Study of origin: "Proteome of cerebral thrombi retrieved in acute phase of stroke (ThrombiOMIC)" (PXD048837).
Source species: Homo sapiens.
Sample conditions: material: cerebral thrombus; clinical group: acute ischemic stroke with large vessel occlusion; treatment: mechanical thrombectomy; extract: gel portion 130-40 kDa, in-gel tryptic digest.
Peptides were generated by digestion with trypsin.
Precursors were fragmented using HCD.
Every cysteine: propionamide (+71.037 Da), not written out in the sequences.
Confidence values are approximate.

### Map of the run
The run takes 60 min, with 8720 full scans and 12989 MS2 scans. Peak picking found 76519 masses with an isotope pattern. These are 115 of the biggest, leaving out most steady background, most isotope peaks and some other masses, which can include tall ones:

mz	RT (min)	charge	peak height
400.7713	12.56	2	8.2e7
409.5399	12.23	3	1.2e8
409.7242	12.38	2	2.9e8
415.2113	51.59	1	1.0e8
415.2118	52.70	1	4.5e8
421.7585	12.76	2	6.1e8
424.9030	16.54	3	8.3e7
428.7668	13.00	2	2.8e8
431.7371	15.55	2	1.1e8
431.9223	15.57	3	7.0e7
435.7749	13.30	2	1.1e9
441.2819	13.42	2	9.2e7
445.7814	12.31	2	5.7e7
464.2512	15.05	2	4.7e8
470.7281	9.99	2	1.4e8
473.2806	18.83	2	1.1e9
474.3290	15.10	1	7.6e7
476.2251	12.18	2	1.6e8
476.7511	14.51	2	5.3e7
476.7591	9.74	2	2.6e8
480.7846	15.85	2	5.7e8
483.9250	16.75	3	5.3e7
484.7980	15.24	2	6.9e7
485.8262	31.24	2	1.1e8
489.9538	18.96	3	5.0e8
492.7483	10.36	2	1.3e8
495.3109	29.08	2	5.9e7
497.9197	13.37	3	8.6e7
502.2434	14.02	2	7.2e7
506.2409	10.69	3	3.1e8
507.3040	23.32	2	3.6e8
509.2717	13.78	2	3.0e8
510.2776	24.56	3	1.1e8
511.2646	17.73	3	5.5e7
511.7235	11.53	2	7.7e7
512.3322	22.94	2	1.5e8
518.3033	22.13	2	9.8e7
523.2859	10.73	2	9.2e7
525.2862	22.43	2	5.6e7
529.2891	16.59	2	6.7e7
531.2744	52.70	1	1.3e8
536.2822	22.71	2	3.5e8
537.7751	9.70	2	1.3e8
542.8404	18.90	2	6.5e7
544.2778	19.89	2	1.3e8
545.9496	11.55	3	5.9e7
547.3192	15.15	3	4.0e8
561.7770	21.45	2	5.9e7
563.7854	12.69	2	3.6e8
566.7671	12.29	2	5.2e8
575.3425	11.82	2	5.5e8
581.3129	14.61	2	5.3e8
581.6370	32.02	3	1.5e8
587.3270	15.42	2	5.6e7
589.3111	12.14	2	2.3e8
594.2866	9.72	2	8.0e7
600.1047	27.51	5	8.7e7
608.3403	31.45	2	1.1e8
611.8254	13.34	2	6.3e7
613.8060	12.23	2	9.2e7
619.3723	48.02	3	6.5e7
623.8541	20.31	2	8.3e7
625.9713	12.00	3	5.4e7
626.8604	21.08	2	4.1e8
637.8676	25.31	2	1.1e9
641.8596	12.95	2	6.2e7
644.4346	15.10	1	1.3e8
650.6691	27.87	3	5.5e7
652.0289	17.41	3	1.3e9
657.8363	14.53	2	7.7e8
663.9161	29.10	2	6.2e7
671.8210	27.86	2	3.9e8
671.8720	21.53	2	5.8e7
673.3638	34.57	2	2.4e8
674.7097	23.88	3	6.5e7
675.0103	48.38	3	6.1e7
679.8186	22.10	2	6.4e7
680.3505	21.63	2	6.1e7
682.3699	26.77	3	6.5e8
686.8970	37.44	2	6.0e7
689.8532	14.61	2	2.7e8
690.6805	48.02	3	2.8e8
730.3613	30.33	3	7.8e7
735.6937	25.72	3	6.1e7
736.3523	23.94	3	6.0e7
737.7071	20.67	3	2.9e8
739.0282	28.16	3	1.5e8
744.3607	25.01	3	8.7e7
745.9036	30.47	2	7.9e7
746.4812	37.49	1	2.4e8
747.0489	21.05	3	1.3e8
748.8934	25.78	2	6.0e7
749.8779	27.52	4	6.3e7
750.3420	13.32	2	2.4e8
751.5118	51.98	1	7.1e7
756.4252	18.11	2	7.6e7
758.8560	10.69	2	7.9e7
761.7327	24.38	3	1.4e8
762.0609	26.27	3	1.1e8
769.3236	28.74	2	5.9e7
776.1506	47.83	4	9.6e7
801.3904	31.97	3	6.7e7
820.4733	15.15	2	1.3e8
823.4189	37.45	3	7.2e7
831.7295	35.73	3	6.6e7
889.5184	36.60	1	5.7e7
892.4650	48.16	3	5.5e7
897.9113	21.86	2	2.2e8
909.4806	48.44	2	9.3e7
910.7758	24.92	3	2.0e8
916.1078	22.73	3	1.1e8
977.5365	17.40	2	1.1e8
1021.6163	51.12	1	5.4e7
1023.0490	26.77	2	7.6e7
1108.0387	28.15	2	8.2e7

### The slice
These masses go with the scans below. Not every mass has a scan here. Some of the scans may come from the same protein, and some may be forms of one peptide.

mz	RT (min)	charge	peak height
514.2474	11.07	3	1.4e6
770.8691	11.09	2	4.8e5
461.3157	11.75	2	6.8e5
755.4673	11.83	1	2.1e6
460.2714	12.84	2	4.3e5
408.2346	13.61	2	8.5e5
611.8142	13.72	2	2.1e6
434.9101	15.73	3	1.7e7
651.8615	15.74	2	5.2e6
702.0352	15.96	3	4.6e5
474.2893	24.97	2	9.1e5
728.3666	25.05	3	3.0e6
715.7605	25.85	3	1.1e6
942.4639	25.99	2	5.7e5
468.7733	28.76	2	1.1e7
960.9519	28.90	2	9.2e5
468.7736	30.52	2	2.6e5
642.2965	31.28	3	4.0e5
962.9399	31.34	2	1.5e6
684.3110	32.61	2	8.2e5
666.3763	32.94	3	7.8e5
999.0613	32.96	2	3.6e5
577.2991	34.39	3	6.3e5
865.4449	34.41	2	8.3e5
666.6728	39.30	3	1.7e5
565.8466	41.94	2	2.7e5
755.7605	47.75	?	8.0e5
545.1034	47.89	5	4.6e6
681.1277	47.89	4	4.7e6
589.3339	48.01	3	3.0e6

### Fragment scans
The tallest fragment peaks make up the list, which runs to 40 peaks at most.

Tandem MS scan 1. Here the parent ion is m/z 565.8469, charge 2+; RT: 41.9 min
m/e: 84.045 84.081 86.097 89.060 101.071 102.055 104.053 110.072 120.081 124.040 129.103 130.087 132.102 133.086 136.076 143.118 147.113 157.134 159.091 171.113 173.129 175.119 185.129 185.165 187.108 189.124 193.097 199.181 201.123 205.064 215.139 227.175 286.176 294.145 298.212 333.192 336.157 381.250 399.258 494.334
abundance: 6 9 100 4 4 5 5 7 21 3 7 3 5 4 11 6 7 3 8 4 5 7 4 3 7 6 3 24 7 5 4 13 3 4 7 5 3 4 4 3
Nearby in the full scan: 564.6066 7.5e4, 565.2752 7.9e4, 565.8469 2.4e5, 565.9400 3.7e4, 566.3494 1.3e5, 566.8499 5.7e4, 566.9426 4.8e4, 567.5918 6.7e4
Matched peaks:
- y1 +L, 132.102
- y2 +G, 189.124
- y3 +M[+15.9949], 336.157
- b2 +LI, 227.175
- b3 +A, 298.212
- y2-H2O, 171.113
- b5-H2O, 494.334
- a2, 199.181
- IA-CO internal, 157.134
- IA internal, 185.129
- GM[+15.9949] internal, 205.064
- LT internal, 215.139
- ALT internal, 286.176
- IALT internal, 399.258
- imm L/I, 86.097
- imm M, 104.053
Call: LIALTLLGM[+15.9949]GL
Assignment confidence: tentative
Other possibilities: none close
Protein: Serum paraoxonase/arylesterase 1 (PON1, P27169), if the peptide is right

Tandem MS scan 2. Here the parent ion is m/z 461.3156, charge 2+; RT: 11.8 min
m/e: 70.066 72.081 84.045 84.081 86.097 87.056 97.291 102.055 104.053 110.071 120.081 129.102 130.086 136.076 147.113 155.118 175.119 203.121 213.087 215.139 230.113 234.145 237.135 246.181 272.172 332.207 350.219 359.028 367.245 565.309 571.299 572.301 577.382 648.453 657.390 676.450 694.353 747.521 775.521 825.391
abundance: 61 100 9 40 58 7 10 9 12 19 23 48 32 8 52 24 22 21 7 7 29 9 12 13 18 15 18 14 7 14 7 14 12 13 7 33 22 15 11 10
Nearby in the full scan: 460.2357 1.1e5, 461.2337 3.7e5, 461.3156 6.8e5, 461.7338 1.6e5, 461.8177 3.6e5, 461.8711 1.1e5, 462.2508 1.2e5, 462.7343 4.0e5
Matched peaks:
- y1 +K, 147.113
- y2 +V, 246.181
- b3 +PLR, 367.245
- b5 +PI, 577.382
- b6 +V, 676.450
- b7 +V, 775.521
- y1-H2O, 129.102
- y1-NH3, 130.086
- b3-NH3, 350.219
- a6, 648.453
- a7, 747.521
- imm P, 70.066
- imm V, 72.081
- imm K-NH3, 84.081
- imm L/I, 86.097
Call: PLRPIVVK
Assignment confidence: good
Other possibilities: none close
Protein: cGMP-specific 3',5'-cyclic phosphodiesterase (PDE5A, O76074)

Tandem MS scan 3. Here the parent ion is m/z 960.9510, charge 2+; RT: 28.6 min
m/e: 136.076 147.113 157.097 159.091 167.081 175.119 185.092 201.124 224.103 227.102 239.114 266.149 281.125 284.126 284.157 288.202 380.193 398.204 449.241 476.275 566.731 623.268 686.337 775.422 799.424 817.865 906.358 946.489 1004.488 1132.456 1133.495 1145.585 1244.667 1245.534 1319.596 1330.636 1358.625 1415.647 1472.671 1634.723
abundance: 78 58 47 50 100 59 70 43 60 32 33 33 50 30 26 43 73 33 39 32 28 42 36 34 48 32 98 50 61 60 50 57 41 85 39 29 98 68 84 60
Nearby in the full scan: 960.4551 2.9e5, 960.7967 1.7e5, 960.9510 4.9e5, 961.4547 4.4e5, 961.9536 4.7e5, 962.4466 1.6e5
Matched peaks: nothing assigned
Call: none found

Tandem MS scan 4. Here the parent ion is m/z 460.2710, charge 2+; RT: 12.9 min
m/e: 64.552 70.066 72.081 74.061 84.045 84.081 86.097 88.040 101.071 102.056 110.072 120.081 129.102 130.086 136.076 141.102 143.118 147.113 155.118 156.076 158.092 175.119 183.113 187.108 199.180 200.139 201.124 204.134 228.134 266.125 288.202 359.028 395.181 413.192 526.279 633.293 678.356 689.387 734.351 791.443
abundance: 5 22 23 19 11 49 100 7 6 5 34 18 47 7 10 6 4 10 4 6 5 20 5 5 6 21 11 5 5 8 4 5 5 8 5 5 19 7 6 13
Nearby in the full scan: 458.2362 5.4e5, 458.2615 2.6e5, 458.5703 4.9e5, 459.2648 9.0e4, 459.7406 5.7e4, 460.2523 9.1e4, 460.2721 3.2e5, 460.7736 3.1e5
Matched peaks:
- y1 +R, 175.119
- y2 +L, 288.202
- y5 +FEN, 678.356
- y6 +L, 791.443
- y1-NH3, 158.092
- imm E-H2O, 84.045
- imm K-NH3, 84.081
- imm L/I, 86.097
- imm E, 102.056
- imm F, 120.081
Call: KLFENLR
Assignment confidence: firm
Other possibilities: none close
Protein: Phosphopentomutase (PGM2, Q96G03)

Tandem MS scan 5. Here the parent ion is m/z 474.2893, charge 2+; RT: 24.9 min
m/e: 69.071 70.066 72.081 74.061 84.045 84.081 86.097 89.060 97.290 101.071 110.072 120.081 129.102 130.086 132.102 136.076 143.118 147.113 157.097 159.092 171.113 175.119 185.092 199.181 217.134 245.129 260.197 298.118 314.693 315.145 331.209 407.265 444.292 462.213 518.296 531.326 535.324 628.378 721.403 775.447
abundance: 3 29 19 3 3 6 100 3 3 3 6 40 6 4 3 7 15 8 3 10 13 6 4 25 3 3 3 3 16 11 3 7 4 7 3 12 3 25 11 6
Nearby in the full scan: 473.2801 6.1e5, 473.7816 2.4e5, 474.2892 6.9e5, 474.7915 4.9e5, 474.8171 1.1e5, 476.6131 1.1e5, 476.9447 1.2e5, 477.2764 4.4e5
Matched peaks:
- y1 +K, 147.113
- y2 +I, 260.197
- y3 +F, 407.265
- y4 +Q, 535.324
- y5 +W, 721.403
- y1-H2O, 129.102
- y1-NH3, 130.086
- y4-NH3, 518.296
- a2, 199.181
- WQ internal, 315.145
- WQF internal, 462.213
- imm Q-NH3, 84.045
- imm K-NH3, 84.081
- imm L/I, 86.097
- imm Q, 101.071
- imm F, 120.081
- imm W, 159.092
Call: IIWQFIK
Assignment confidence: firm
Other possibilities: none close
Protein: Isocitrate dehydrogenase [NADP], mitochondrial (IDH2, P48735)

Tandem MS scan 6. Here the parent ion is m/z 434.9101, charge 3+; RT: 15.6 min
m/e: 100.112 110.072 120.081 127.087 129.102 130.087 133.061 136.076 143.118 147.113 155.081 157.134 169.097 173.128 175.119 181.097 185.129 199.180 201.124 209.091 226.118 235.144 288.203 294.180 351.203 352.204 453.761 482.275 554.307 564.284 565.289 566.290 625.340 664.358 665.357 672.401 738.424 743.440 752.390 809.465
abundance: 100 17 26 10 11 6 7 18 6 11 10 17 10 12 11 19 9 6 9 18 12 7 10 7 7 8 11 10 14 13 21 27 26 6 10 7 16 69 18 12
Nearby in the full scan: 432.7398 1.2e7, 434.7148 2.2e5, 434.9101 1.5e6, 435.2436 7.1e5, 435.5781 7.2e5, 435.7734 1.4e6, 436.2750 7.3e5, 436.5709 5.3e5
Matched peaks:
- y1 +R, 175.119
- y2 +L, 288.203
- y4 +HE, 554.307
- y5 +A, 625.340
- y6 +L, 738.424
- y7 +A, 809.465
- y8²⁺ +P, 453.761
- y9²⁺ +G, 482.275
- b6, 565.289
- b2-H2O, 209.091
- GPA internal, 226.118
- imm H, 110.072
Call: EPLGPALAHELR
Assignment confidence: firm
Other possibilities: none close
Protein: Methanethiol oxidase (SELENBP1, Q13228)

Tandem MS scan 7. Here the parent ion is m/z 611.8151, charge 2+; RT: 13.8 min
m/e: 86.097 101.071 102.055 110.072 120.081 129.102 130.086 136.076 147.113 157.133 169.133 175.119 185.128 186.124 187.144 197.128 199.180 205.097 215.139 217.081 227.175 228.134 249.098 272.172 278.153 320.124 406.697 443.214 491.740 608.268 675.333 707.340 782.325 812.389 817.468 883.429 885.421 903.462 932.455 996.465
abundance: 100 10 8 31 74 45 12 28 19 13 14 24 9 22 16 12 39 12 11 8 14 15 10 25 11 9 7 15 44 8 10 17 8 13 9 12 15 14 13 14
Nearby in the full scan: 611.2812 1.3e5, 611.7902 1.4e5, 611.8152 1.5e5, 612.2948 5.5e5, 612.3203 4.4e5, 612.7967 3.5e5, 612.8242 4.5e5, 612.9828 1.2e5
Matched peaks:
- y1 +K, 147.113
- y6, 782.325
- y8 +TL, 996.465
- b2 +LI, 227.175
- y1-H2O, 129.102
- y1-NH3, 130.086
- y8-CH4SO, 932.455
- a2, 199.180
- imm L/I, 86.097
- imm E, 102.055
Call: LITLEEEM[+15.9949]TK
Assignment confidence: good
Other possibilities: none close
Protein: Protein disulfide-isomerase (P4HB, P07237)

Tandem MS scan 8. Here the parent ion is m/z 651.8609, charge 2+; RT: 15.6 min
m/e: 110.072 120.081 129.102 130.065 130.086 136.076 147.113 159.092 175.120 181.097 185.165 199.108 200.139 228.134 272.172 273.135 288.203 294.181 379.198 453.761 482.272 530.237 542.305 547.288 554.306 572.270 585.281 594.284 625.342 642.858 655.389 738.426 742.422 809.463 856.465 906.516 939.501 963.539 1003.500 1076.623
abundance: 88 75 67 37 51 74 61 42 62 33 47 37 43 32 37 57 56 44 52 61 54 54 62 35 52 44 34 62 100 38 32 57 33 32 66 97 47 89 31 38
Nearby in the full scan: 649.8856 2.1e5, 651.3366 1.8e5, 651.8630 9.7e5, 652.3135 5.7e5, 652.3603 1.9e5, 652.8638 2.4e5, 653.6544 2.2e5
The same neutral mass as scan 6, in a different charge state and at about the same time. The peaks in common include scan 6's y1, y2, y4, y5, y6, y7, y8²⁺ and y9²⁺.
Matched peaks:
- y1 +R, 175.120
- y2 +L, 288.203
- y4 +HE, 554.306
- y5 +A, 625.342
- y6 +L, 738.426
- y7 +A, 809.463
- y8 +P, 906.516
- y8²⁺, 453.761
- y9 +G, 963.539
- y9²⁺, 482.272
- y10 +L, 1076.623
- b4-H2O, 379.198
- b6-H2O, 547.288
- a2, 199.108
- prec-H2O²⁺, 642.858
- imm H, 110.072
Call: EPLGPALAHELR
Assignment confidence: firm
Other possibilities: none close
Protein: Methanethiol oxidase (SELENBP1, Q13228)
Probably mixed in: NWM[+15.9949]NSLGVNPR [z=2] - y2 272.172, y5 542.305, y6 655.389, y7 742.422, y8 856.465, y9 1003.500

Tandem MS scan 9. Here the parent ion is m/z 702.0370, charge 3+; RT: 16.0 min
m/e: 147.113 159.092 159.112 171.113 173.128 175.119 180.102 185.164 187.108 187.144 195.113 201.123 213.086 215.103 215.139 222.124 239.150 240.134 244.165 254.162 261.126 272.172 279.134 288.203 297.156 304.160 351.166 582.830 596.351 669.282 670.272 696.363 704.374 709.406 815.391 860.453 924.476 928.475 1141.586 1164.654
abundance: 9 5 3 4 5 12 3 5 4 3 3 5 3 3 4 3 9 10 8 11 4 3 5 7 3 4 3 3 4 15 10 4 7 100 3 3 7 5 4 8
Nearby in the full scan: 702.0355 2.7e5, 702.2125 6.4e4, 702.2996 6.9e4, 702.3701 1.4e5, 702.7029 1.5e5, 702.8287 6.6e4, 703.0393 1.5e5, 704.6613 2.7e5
Matched peaks:
- y1 +R, 175.119
- y2 +P, 272.172
- y5 +PNL, 596.351
- y10, 1164.654
- y10²⁺, 582.830
- y12²⁺ +PR, 709.406
- y16²⁺, 924.476
- y2-H2O, 254.162
- b2-H2O, 239.150
- b2-NH3, 240.134
- b6-H2O, 669.282
- b6-NH3, 670.272
- prec-NH3³⁺, 696.363
- PP internal, 195.113
- DP internal, 213.086
Call: QKEN[+0.9840]ADPRPPVQFPNLPR
Assignment confidence: fair
Other possibilities: none close
Protein: Protein DDI1 homolog 2 (DDI2, Q5TDH0), if the peptide is right

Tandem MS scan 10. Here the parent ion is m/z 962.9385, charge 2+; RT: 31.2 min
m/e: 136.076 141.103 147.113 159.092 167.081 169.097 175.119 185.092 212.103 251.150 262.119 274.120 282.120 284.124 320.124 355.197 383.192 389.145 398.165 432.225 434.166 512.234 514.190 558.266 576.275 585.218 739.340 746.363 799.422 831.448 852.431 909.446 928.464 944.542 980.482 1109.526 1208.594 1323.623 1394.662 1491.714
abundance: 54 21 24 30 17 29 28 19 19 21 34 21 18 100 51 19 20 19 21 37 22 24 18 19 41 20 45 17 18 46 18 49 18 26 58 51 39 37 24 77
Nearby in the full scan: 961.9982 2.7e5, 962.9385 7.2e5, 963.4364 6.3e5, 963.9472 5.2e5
Matched peaks:
- y3 +HLY, 432.225
- y5 +GS, 576.275
- y6 +Y, 739.340
- y7 +L, 852.431
- y8 +G, 909.446
- y9 +A, 980.482
- y10 +E, 1109.526
- y11 +V, 1208.594
- y12 +D, 1323.623
- y13 +A, 1394.662
- y14 +P, 1491.714
- y14²⁺, 746.363
- b3 +DGF, 320.124
- b4 +N, 434.166
- y5-H2O, 558.266
- b5-NH3, 514.190
- PA-CO internal, 141.103
- PA internal, 169.097
- NP internal, 212.103
- HL internal, 251.150
- FN internal, 262.119
- GSH internal, 282.120
- PAD internal, 284.124
- PADV internal, 383.192
- NPAD internal, 398.165
- PADVE internal, 512.234
- imm Y, 136.076
Call: DGFNPADVEAGLYGSHLY
Assignment confidence: firm
Other possibilities: none close
Protein: Methanethiol oxidase (SELENBP1, Q13228)

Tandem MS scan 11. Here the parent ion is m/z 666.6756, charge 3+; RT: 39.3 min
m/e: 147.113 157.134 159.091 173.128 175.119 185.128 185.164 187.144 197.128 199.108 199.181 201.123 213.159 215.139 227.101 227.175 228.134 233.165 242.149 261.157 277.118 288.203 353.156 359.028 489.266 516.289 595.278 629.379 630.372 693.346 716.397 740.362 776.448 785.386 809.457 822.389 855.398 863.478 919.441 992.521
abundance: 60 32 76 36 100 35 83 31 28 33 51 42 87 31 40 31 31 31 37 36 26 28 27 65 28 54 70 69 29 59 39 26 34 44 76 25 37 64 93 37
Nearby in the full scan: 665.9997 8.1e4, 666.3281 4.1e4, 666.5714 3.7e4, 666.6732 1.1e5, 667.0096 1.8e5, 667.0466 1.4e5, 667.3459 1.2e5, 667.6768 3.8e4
Matched peaks:
- y1 +R, 175.119
- y5, 693.346
- y6 +E, 822.389
- y7 +P, 919.441
- b3 +AGL, 242.149
- imm W, 159.091
Call: AGLLALEFYTPEAFNWR
Assignment confidence: good
Other possibilities: none close
Protein: Dipeptidyl peptidase 3 (DPP3, Q9NY33)
Probably mixed in: THNLEPYFESFINNLR [z=3] - y2 288.203, b3 353.156, y4 516.289, b7 855.398, y7 863.478, y8 992.521

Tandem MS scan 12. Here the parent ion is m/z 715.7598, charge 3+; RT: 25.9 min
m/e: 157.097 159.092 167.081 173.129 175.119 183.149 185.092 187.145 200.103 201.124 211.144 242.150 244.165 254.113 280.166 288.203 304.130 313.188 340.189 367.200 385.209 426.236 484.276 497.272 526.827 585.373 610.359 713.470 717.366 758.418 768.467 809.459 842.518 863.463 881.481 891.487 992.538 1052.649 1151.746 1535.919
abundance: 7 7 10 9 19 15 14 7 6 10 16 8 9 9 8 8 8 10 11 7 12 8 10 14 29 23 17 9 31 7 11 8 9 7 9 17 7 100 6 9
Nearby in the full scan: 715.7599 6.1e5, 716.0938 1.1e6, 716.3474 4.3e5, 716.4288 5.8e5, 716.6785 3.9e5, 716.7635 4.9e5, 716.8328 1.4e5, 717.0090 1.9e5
Matched peaks:
- y1 +R, 175.119
- y2 +L, 288.203
- y5 +PVT, 585.373
- y6 +K, 713.470
- y7 +E, 842.518
- y9 +PL, 1052.649
- y9²⁺, 526.827
- y14, 1535.919
- y14²⁺, 768.467
- b2 +PS, 185.092
- b4 +LQ, 426.236
- b5 +A, 497.272
- b6 +L, 610.359
- b9 +PSS, 881.481
- b2-H2O, 167.081
- b3-H2O, 280.166
- b9-H2O, 863.463
- a2, 157.097
- SL-CO internal, 173.129
- LP-CO internal, 183.149
- QA internal, 200.103
- SL internal, 201.124
- LP internal, 211.144
- LQ internal, 242.150
- LQA internal, 313.188
- PLE internal, 340.189
- LPSS internal, 385.209
- PSSLV internal, 484.276
Call: PSLQALPSSLVPLEKPVTLR
Assignment confidence: firm
Other possibilities: none close
Protein: Platelet glycoprotein VI (GP6, Q9HCN6)

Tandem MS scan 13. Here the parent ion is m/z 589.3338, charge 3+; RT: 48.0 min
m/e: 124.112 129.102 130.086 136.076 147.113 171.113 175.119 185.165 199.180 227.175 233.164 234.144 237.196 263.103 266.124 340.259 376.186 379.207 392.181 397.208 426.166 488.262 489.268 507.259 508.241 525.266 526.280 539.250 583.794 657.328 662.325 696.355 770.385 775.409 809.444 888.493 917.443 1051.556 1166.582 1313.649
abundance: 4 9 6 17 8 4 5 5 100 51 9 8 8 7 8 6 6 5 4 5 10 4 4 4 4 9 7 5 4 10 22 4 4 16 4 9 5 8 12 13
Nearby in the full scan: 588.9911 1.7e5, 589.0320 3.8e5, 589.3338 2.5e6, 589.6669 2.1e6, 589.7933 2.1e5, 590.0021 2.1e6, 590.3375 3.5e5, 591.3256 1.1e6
Matched peaks:
- y1 +K, 147.113
- y2 +S, 234.144
- y3 +Y, 397.208
- y4 +Q, 525.266
- y5 +H, 662.325
- y6 +L, 775.409
- y7 +L, 888.493
- y8 +Y, 1051.556
- y8²⁺, 526.280
- y9 +D, 1166.582
- y9²⁺, 583.794
- y10 +F, 1313.649
- y10²⁺, 657.328
- b2 +LL, 227.175
- b3 +L, 340.259
- y1-H2O, 129.102
- y1-NH3, 130.086
- y4-H2O, 507.259
- y4-NH3, 508.241
- a2, 199.180
- FD internal, 263.103
- HQ internal, 266.124
- IFD internal, 376.186
- LHQ internal, 379.207
- DYL internal, 392.181
- FDY internal, 426.166
- LIFD internal, 489.268
- IFDY internal, 539.250
- imm Y, 136.076
Call: LLLIFDYLLHQYSK
Assignment confidence: firm
Other possibilities: none close
Protein: E3 ubiquitin-protein ligase UBR4 (UBR4, Q5T4S7)

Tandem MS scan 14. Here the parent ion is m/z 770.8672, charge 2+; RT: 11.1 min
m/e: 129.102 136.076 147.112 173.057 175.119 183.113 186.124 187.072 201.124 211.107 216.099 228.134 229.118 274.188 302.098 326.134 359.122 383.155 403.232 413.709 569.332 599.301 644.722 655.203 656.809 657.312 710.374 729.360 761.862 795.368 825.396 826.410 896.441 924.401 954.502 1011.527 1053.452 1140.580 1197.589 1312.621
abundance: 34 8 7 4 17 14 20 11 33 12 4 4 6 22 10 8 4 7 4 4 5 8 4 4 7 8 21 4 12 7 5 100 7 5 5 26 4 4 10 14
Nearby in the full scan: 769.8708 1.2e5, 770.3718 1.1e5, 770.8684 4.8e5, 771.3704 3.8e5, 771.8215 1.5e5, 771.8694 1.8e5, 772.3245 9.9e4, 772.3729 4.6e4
Matched peaks:
- y1 +R, 175.119
- y2 +V, 274.188
- y3 +E, 403.232
- y5 +YY, 729.360
- y6 +P, 826.410
- y6²⁺, 413.709
- y7 +K, 954.502
- y8 +G, 1011.527
- y9 +E, 1140.580
- y10 +G, 1197.589
- y10²⁺, 599.301
- y11 +D, 1312.621
- y11²⁺, 656.809
- b2 +EV, 229.118
- b2-H2O, 211.107
- b3-H2O, 326.134
- b4-H2O, 383.155
- a2, 201.124
- prec-H2O²⁺, 761.862
- DG internal, 173.057
- GK internal, 186.124
- GE internal, 187.072
- DGE internal, 302.098
- DGEG internal, 359.122
- imm Y, 136.076
- y11²⁺ iso1, 657.312
Call: EVDGEGKPYYEVR
Assignment confidence: firm
Other possibilities: none close
Protein: Dipeptidyl peptidase 3 (DPP3, Q9NY33)

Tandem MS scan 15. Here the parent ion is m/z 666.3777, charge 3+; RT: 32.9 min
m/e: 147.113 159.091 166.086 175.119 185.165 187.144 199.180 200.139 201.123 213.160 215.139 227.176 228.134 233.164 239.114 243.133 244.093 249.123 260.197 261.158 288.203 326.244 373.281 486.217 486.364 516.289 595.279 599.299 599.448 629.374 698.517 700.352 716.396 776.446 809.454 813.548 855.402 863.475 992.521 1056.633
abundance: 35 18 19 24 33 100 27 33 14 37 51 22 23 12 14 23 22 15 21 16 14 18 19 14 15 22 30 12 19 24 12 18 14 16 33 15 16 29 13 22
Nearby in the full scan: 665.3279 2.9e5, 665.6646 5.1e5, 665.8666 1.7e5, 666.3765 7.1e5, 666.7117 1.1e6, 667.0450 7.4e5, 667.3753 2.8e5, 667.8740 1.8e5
Matched peaks:
- y1 +K, 147.113
- y2 +I, 260.197
- y3 +L, 373.281
- y3²⁺, 187.144
- y4 +L, 486.364
- y5 +L, 599.448
- y6 +V, 698.517
- y7 +D, 813.548
- y9 +DQ, 1056.633
- b2 +TI, 215.139
- b6, 700.352
- VLL internal, 326.244
- LEEN internal, 486.217
Call: TILEENIQDQDVLLLIK
Assignment confidence: firm
Other possibilities: none close
Protein: Ubiquitin-associated domain-containing protein 1 (UBAC1, Q9BSL1)
Probably mixed in: THNLEPYFESFINNLR [z=3] - y1 175.119, b2 239.114, y2 288.203, y4 516.289, y5 629.374, y6 776.446, b7 855.402, y7 863.475, y8 992.521

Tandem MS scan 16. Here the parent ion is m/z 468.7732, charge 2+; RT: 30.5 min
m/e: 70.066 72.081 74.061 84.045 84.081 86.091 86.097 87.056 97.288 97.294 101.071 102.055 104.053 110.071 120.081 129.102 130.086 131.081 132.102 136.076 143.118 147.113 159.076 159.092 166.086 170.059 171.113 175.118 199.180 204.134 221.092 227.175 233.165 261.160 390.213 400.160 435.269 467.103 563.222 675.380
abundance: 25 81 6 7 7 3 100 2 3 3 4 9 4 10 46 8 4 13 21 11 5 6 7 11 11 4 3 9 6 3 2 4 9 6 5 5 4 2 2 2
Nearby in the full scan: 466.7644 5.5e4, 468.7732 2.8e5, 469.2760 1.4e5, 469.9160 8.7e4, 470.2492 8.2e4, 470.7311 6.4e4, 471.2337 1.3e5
Matched peaks:
- y1 +R, 175.118
- y3 +FL, 435.269
- a1, 74.061
- imm L/I, 86.097
- imm F, 120.081
Call: TLCIFLR
Assignment confidence: speculative
Other possibilities: none close
Protein: Serine/threonine-protein phosphatase 4 regulatory subunit 4 (PPP4R4, Q6NUP7), if the peptide is right

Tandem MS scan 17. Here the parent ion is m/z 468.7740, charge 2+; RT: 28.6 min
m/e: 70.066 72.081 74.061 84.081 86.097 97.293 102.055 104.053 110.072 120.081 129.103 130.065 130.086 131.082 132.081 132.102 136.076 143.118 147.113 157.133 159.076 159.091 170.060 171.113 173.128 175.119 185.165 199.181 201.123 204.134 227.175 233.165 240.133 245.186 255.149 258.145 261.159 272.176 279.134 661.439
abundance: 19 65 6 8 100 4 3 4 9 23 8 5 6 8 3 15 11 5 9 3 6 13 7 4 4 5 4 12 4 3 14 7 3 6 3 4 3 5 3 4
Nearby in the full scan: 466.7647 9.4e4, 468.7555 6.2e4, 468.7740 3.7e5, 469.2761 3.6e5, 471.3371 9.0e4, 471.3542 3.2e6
Matched peaks:
- y1 +R, 175.119
- a1, 74.061
- imm L/I, 86.097
- imm F, 120.081
Call: TLCIFLR
Assignment confidence: speculative
Other possibilities: none close
Protein: Serine/threonine-protein phosphatase 4 regulatory subunit 4 (PPP4R4, Q6NUP7), if the peptide is right

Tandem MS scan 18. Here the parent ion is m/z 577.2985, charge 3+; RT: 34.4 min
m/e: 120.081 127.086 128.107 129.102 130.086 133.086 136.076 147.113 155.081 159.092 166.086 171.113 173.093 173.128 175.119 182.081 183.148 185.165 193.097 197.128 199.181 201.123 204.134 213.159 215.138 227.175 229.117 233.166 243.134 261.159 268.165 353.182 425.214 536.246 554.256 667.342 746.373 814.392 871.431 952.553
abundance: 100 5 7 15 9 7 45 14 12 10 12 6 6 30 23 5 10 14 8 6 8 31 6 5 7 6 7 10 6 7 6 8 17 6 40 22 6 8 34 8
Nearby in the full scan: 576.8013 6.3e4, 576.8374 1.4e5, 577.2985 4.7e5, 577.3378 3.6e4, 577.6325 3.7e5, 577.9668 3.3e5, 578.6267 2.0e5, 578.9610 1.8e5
Matched peaks:
- y1 +R, 175.119
- y3 +SY, 425.214
- y4 +E, 554.256
- y5 +I, 667.342
- y7 +GF, 871.431
- b2 +GP, 155.081
- b3 +I, 268.165
- b7, 746.373
- y4-H2O, 536.246
- a2, 127.086
- IG internal, 171.113
- IV-CO internal, 185.165
- VE-CO internal, 201.123
- IV internal, 213.159
- IE-CO internal, 215.138
- VE internal, 229.117
- FI-CO internal, 233.166
- IE internal, 243.134
- FI internal, 261.159
- imm F, 120.081
- imm Y, 136.076
Call: GPIVESYIGFIESYR
Assignment confidence: firm
Other possibilities: none close
Protein: Dipeptidyl peptidase 3 (DPP3, Q9NY33)

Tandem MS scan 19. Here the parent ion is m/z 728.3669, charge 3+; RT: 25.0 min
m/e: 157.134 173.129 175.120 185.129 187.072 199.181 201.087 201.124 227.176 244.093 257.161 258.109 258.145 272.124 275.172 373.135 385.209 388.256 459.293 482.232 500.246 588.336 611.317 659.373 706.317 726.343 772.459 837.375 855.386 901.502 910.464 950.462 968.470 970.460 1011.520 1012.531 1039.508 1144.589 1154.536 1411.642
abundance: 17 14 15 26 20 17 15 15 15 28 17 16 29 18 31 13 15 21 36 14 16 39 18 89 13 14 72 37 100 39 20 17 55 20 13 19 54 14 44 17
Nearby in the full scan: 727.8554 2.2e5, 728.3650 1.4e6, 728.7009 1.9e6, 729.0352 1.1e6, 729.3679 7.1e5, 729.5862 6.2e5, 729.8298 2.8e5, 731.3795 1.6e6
Matched peaks:
- y2 +QK, 275.172
- y3 +L, 388.256
- y4 +A, 459.293
- y5 +E, 588.336
- y6 +A, 659.373
- y7 +L, 772.459
- y8 +E, 901.502
- y10 +DQ, 1144.589
- b4, 500.246
- b6 +PE, 726.343
- b7 +E, 855.386
- b8 +I, 968.470
- b9 +A, 1039.508
- b10 +D, 1154.536
- b12 +QE, 1411.642
- b12²⁺, 706.317
- y2-H2O, 257.161
- y2-NH3, 258.145
- y9-NH3, 1012.531
- b4-H2O, 482.232
- b7-H2O, 837.375
- b8-H2O, 950.462
- IA-CO internal, 157.134
- IA internal, 185.129
- AD internal, 187.072
- AE internal, 201.087
- DQ internal, 244.093
- QE internal, 258.109
- AEA internal, 272.124
- DQE internal, 373.135
- LAEA internal, 385.209
Call: EDVRPEEIADQELAEALQK
Assignment confidence: firm
Other possibilities: none close
Protein: Protein DDI1 homolog 2 (DDI2, Q5TDH0)

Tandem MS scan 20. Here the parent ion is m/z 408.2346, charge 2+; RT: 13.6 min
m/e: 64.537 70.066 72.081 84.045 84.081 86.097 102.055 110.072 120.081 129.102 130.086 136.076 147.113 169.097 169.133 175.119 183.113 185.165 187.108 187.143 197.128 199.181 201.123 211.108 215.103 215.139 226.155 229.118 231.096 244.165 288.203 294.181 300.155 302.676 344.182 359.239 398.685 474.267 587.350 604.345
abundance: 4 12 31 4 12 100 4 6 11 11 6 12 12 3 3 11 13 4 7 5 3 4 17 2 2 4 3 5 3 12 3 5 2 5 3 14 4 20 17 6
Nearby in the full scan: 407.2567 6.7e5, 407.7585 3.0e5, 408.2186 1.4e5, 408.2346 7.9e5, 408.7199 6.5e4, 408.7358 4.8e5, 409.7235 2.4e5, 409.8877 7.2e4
Matched peaks:
- y1 +R, 175.119
- y2 +L, 288.203
- y3 +A, 359.239
- y4 +D, 474.267
- y5 +I, 587.350
- y5²⁺, 294.181
- b2 +EV, 229.118
- b2-H2O, 211.108
- a1, 102.055
- a2, 201.123
- IDA internal, 300.155
- imm V, 72.081
- imm E-H2O, 84.045
- imm L/I, 86.097
Call: EVIDALR
Assignment confidence: good
Other possibilities: VEVEAIR, speculative
More than one sequence is compatible with the scan.
Protein: Ubiquitin-associated domain-containing protein 1 (UBAC1, Q9BSL1) (or a close relative)

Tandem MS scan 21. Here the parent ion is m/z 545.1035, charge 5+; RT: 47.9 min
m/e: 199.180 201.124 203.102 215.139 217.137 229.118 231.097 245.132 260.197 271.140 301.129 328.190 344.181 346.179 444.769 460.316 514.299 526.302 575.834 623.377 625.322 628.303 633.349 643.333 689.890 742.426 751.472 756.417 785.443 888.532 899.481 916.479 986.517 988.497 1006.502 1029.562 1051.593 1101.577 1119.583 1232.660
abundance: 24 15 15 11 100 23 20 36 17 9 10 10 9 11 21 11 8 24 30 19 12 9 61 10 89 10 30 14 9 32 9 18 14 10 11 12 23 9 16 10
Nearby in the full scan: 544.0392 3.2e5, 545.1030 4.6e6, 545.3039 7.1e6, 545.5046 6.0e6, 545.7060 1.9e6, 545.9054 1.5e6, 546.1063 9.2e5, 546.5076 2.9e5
Matched peaks:
- y2 +IK, 260.197
- y4 +SL, 460.316
- y5 +Y, 623.377
- y6 +K, 751.472
- y7 +H, 888.532
- y7²⁺, 444.769
- y8 +Y, 1051.593
- y8²⁺, 526.302
- y9²⁺ +V, 575.834
- y10²⁺ +D, 633.349
- y11²⁺ +I, 689.890
- b2 +ML, 245.132
- b3 +T, 346.179
- b8, 916.479
- b9 +L, 1029.562
- a2, 217.137
- SI internal, 201.124
- TE-CO internal, 203.102
- LT internal, 215.139
- ID internal, 229.118
- TE internal, 231.097
- YH internal, 301.129
- IDV internal, 328.190
- LTE internal, 344.181
Call: MLTELEKALNSIIDVYHKYSLIK
Assignment confidence: firm
Other possibilities: none close
Protein: Protein S100-A8 (S100A8, P05109)

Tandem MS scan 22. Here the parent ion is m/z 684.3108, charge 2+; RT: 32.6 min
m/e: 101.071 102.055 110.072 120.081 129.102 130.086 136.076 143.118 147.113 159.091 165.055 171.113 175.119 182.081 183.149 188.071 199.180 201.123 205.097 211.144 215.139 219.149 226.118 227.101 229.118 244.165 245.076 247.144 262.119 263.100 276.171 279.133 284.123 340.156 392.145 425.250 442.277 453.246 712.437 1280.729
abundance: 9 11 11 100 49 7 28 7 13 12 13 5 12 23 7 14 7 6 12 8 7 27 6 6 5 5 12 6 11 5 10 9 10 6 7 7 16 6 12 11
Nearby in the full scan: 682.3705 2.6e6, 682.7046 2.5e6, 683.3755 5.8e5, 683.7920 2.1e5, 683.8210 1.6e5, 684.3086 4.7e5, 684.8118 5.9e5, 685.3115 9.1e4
Matched peaks:
- y1 +Y, 182.081
- PAD internal, 284.123
- imm E, 102.055
- imm F, 120.081
- imm Y, 136.076
Call: DGFNPADVEAGLY
Assignment confidence: tentative
Other possibilities: none close
Protein: Methanethiol oxidase (SELENBP1, Q13228), if the peptide is right

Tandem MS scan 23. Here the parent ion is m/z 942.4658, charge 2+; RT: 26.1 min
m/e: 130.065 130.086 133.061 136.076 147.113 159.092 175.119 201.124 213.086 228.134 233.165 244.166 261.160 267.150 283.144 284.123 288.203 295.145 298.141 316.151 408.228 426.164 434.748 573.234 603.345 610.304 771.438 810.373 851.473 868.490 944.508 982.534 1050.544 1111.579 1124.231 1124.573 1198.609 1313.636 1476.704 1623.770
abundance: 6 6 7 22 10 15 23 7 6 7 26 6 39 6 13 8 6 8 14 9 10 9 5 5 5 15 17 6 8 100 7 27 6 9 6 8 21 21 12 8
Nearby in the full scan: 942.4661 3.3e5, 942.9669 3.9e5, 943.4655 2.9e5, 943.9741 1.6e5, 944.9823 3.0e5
Matched peaks:
- y1 +R, 175.119
- y2 +L, 288.203
- y5 +SEV, 603.345
- y7 +PA, 771.438
- y8 +P, 868.490
- y8²⁺, 434.748
- y9 +N, 982.534
- y10 +E, 1111.579
- y11 +S, 1198.609
- y12 +D, 1313.636
- y13 +Y, 1476.704
- y14 +F, 1623.770
- b2 +IF, 261.160
- b3 +F, 408.228
- a2, 233.165
- FF-CO internal, 267.150
- FF internal, 295.145
- SEV-H2O internal, 298.141
- SEV internal, 316.151
- FYD internal, 426.164
- FFYD internal, 573.234
- imm Y, 136.076
Call: IFFYDSENPPASEVLR
Assignment confidence: firm
Other possibilities: none close
Protein: Serum paraoxonase/arylesterase 1 (PON1, P27169)

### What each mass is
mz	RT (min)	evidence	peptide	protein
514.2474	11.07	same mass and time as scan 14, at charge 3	EVDGEGKPYYEVR	DPP3
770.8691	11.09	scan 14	EVDGEGKPYYEVR	DPP3
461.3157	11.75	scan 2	PLRPIVVK	PDE5A
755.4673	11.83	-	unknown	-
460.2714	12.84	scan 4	KLFENLR	PGM2
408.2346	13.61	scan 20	EVIDALR	UBAC1 (or a close relative)
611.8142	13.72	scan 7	LITLEEEM[+15.9949]TK	P4HB
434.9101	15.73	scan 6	EPLGPALAHELR	SELENBP1
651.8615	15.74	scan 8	EPLGPALAHELR	SELENBP1
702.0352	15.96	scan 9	QKEN[+0.9840]ADPRPPVQFPNLPR (uncertain)	DDI2, if the peptide is right
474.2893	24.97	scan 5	IIWQFIK	IDH2
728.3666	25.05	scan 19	EDVRPEEIADQELAEALQK	DDI2
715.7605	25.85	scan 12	PSLQALPSSLVPLEKPVTLR	GP6
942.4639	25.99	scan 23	IFFYDSENPPASEVLR	PON1
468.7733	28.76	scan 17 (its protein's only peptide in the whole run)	TLCIFLR (only a guess)	PPP4R4, if the peptide is right (rests on one peptide)
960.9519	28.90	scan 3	unknown	-
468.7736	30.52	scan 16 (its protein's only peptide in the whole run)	TLCIFLR (only a guess)	PPP4R4, if the peptide is right (rests on one peptide)
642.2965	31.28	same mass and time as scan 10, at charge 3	DGFNPADVEAGLYGSHLY	SELENBP1
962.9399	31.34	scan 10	DGFNPADVEAGLYGSHLY	SELENBP1
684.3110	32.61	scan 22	DGFNPADVEAGLY (uncertain)	SELENBP1, if the peptide is right
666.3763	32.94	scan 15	TILEENIQDQDVLLLIK	UBAC1
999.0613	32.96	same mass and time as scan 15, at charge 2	TILEENIQDQDVLLLIK	UBAC1
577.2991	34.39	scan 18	GPIVESYIGFIESYR	DPP3
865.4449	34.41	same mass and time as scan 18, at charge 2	GPIVESYIGFIESYR	DPP3
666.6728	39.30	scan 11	AGLLALEFYTPEAFNWR	DPP3
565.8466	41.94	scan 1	LIALTLLGM[+15.9949]GL (uncertain)	PON1, if the peptide is right
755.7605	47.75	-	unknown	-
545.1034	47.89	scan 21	MLTELEKALNSIIDVYHKYSLIK	S100A8
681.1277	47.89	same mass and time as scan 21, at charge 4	MLTELEKALNSIIDVYHKYSLIK	S100A8
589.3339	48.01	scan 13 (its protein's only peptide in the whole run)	LLLIFDYLLHQYSK	UBR4 (rests on one peptide)

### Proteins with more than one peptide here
- Scans 6, 8 and 10: 2 peptides of Methanethiol oxidase (SELENBP1, Q13228). These scans cover residues 212-229 and 449-460 of its 472 residues. Scan 22 may belong here too.
- Scans 11, 14 and 18: 3 peptides of Dipeptidyl peptidase 3 (DPP3, Q9NY33). These scans cover residues 203-215, 305-319 and 549-565 of its 737 residues.
- Scans 15 and 20: 2 peptides of Ubiquitin-associated domain-containing protein 1 (UBAC1, Q9BSL1). These scans cover residues 77-93 and 306-312 of its 405 residues. 1 of the peptides could also come from a close relative.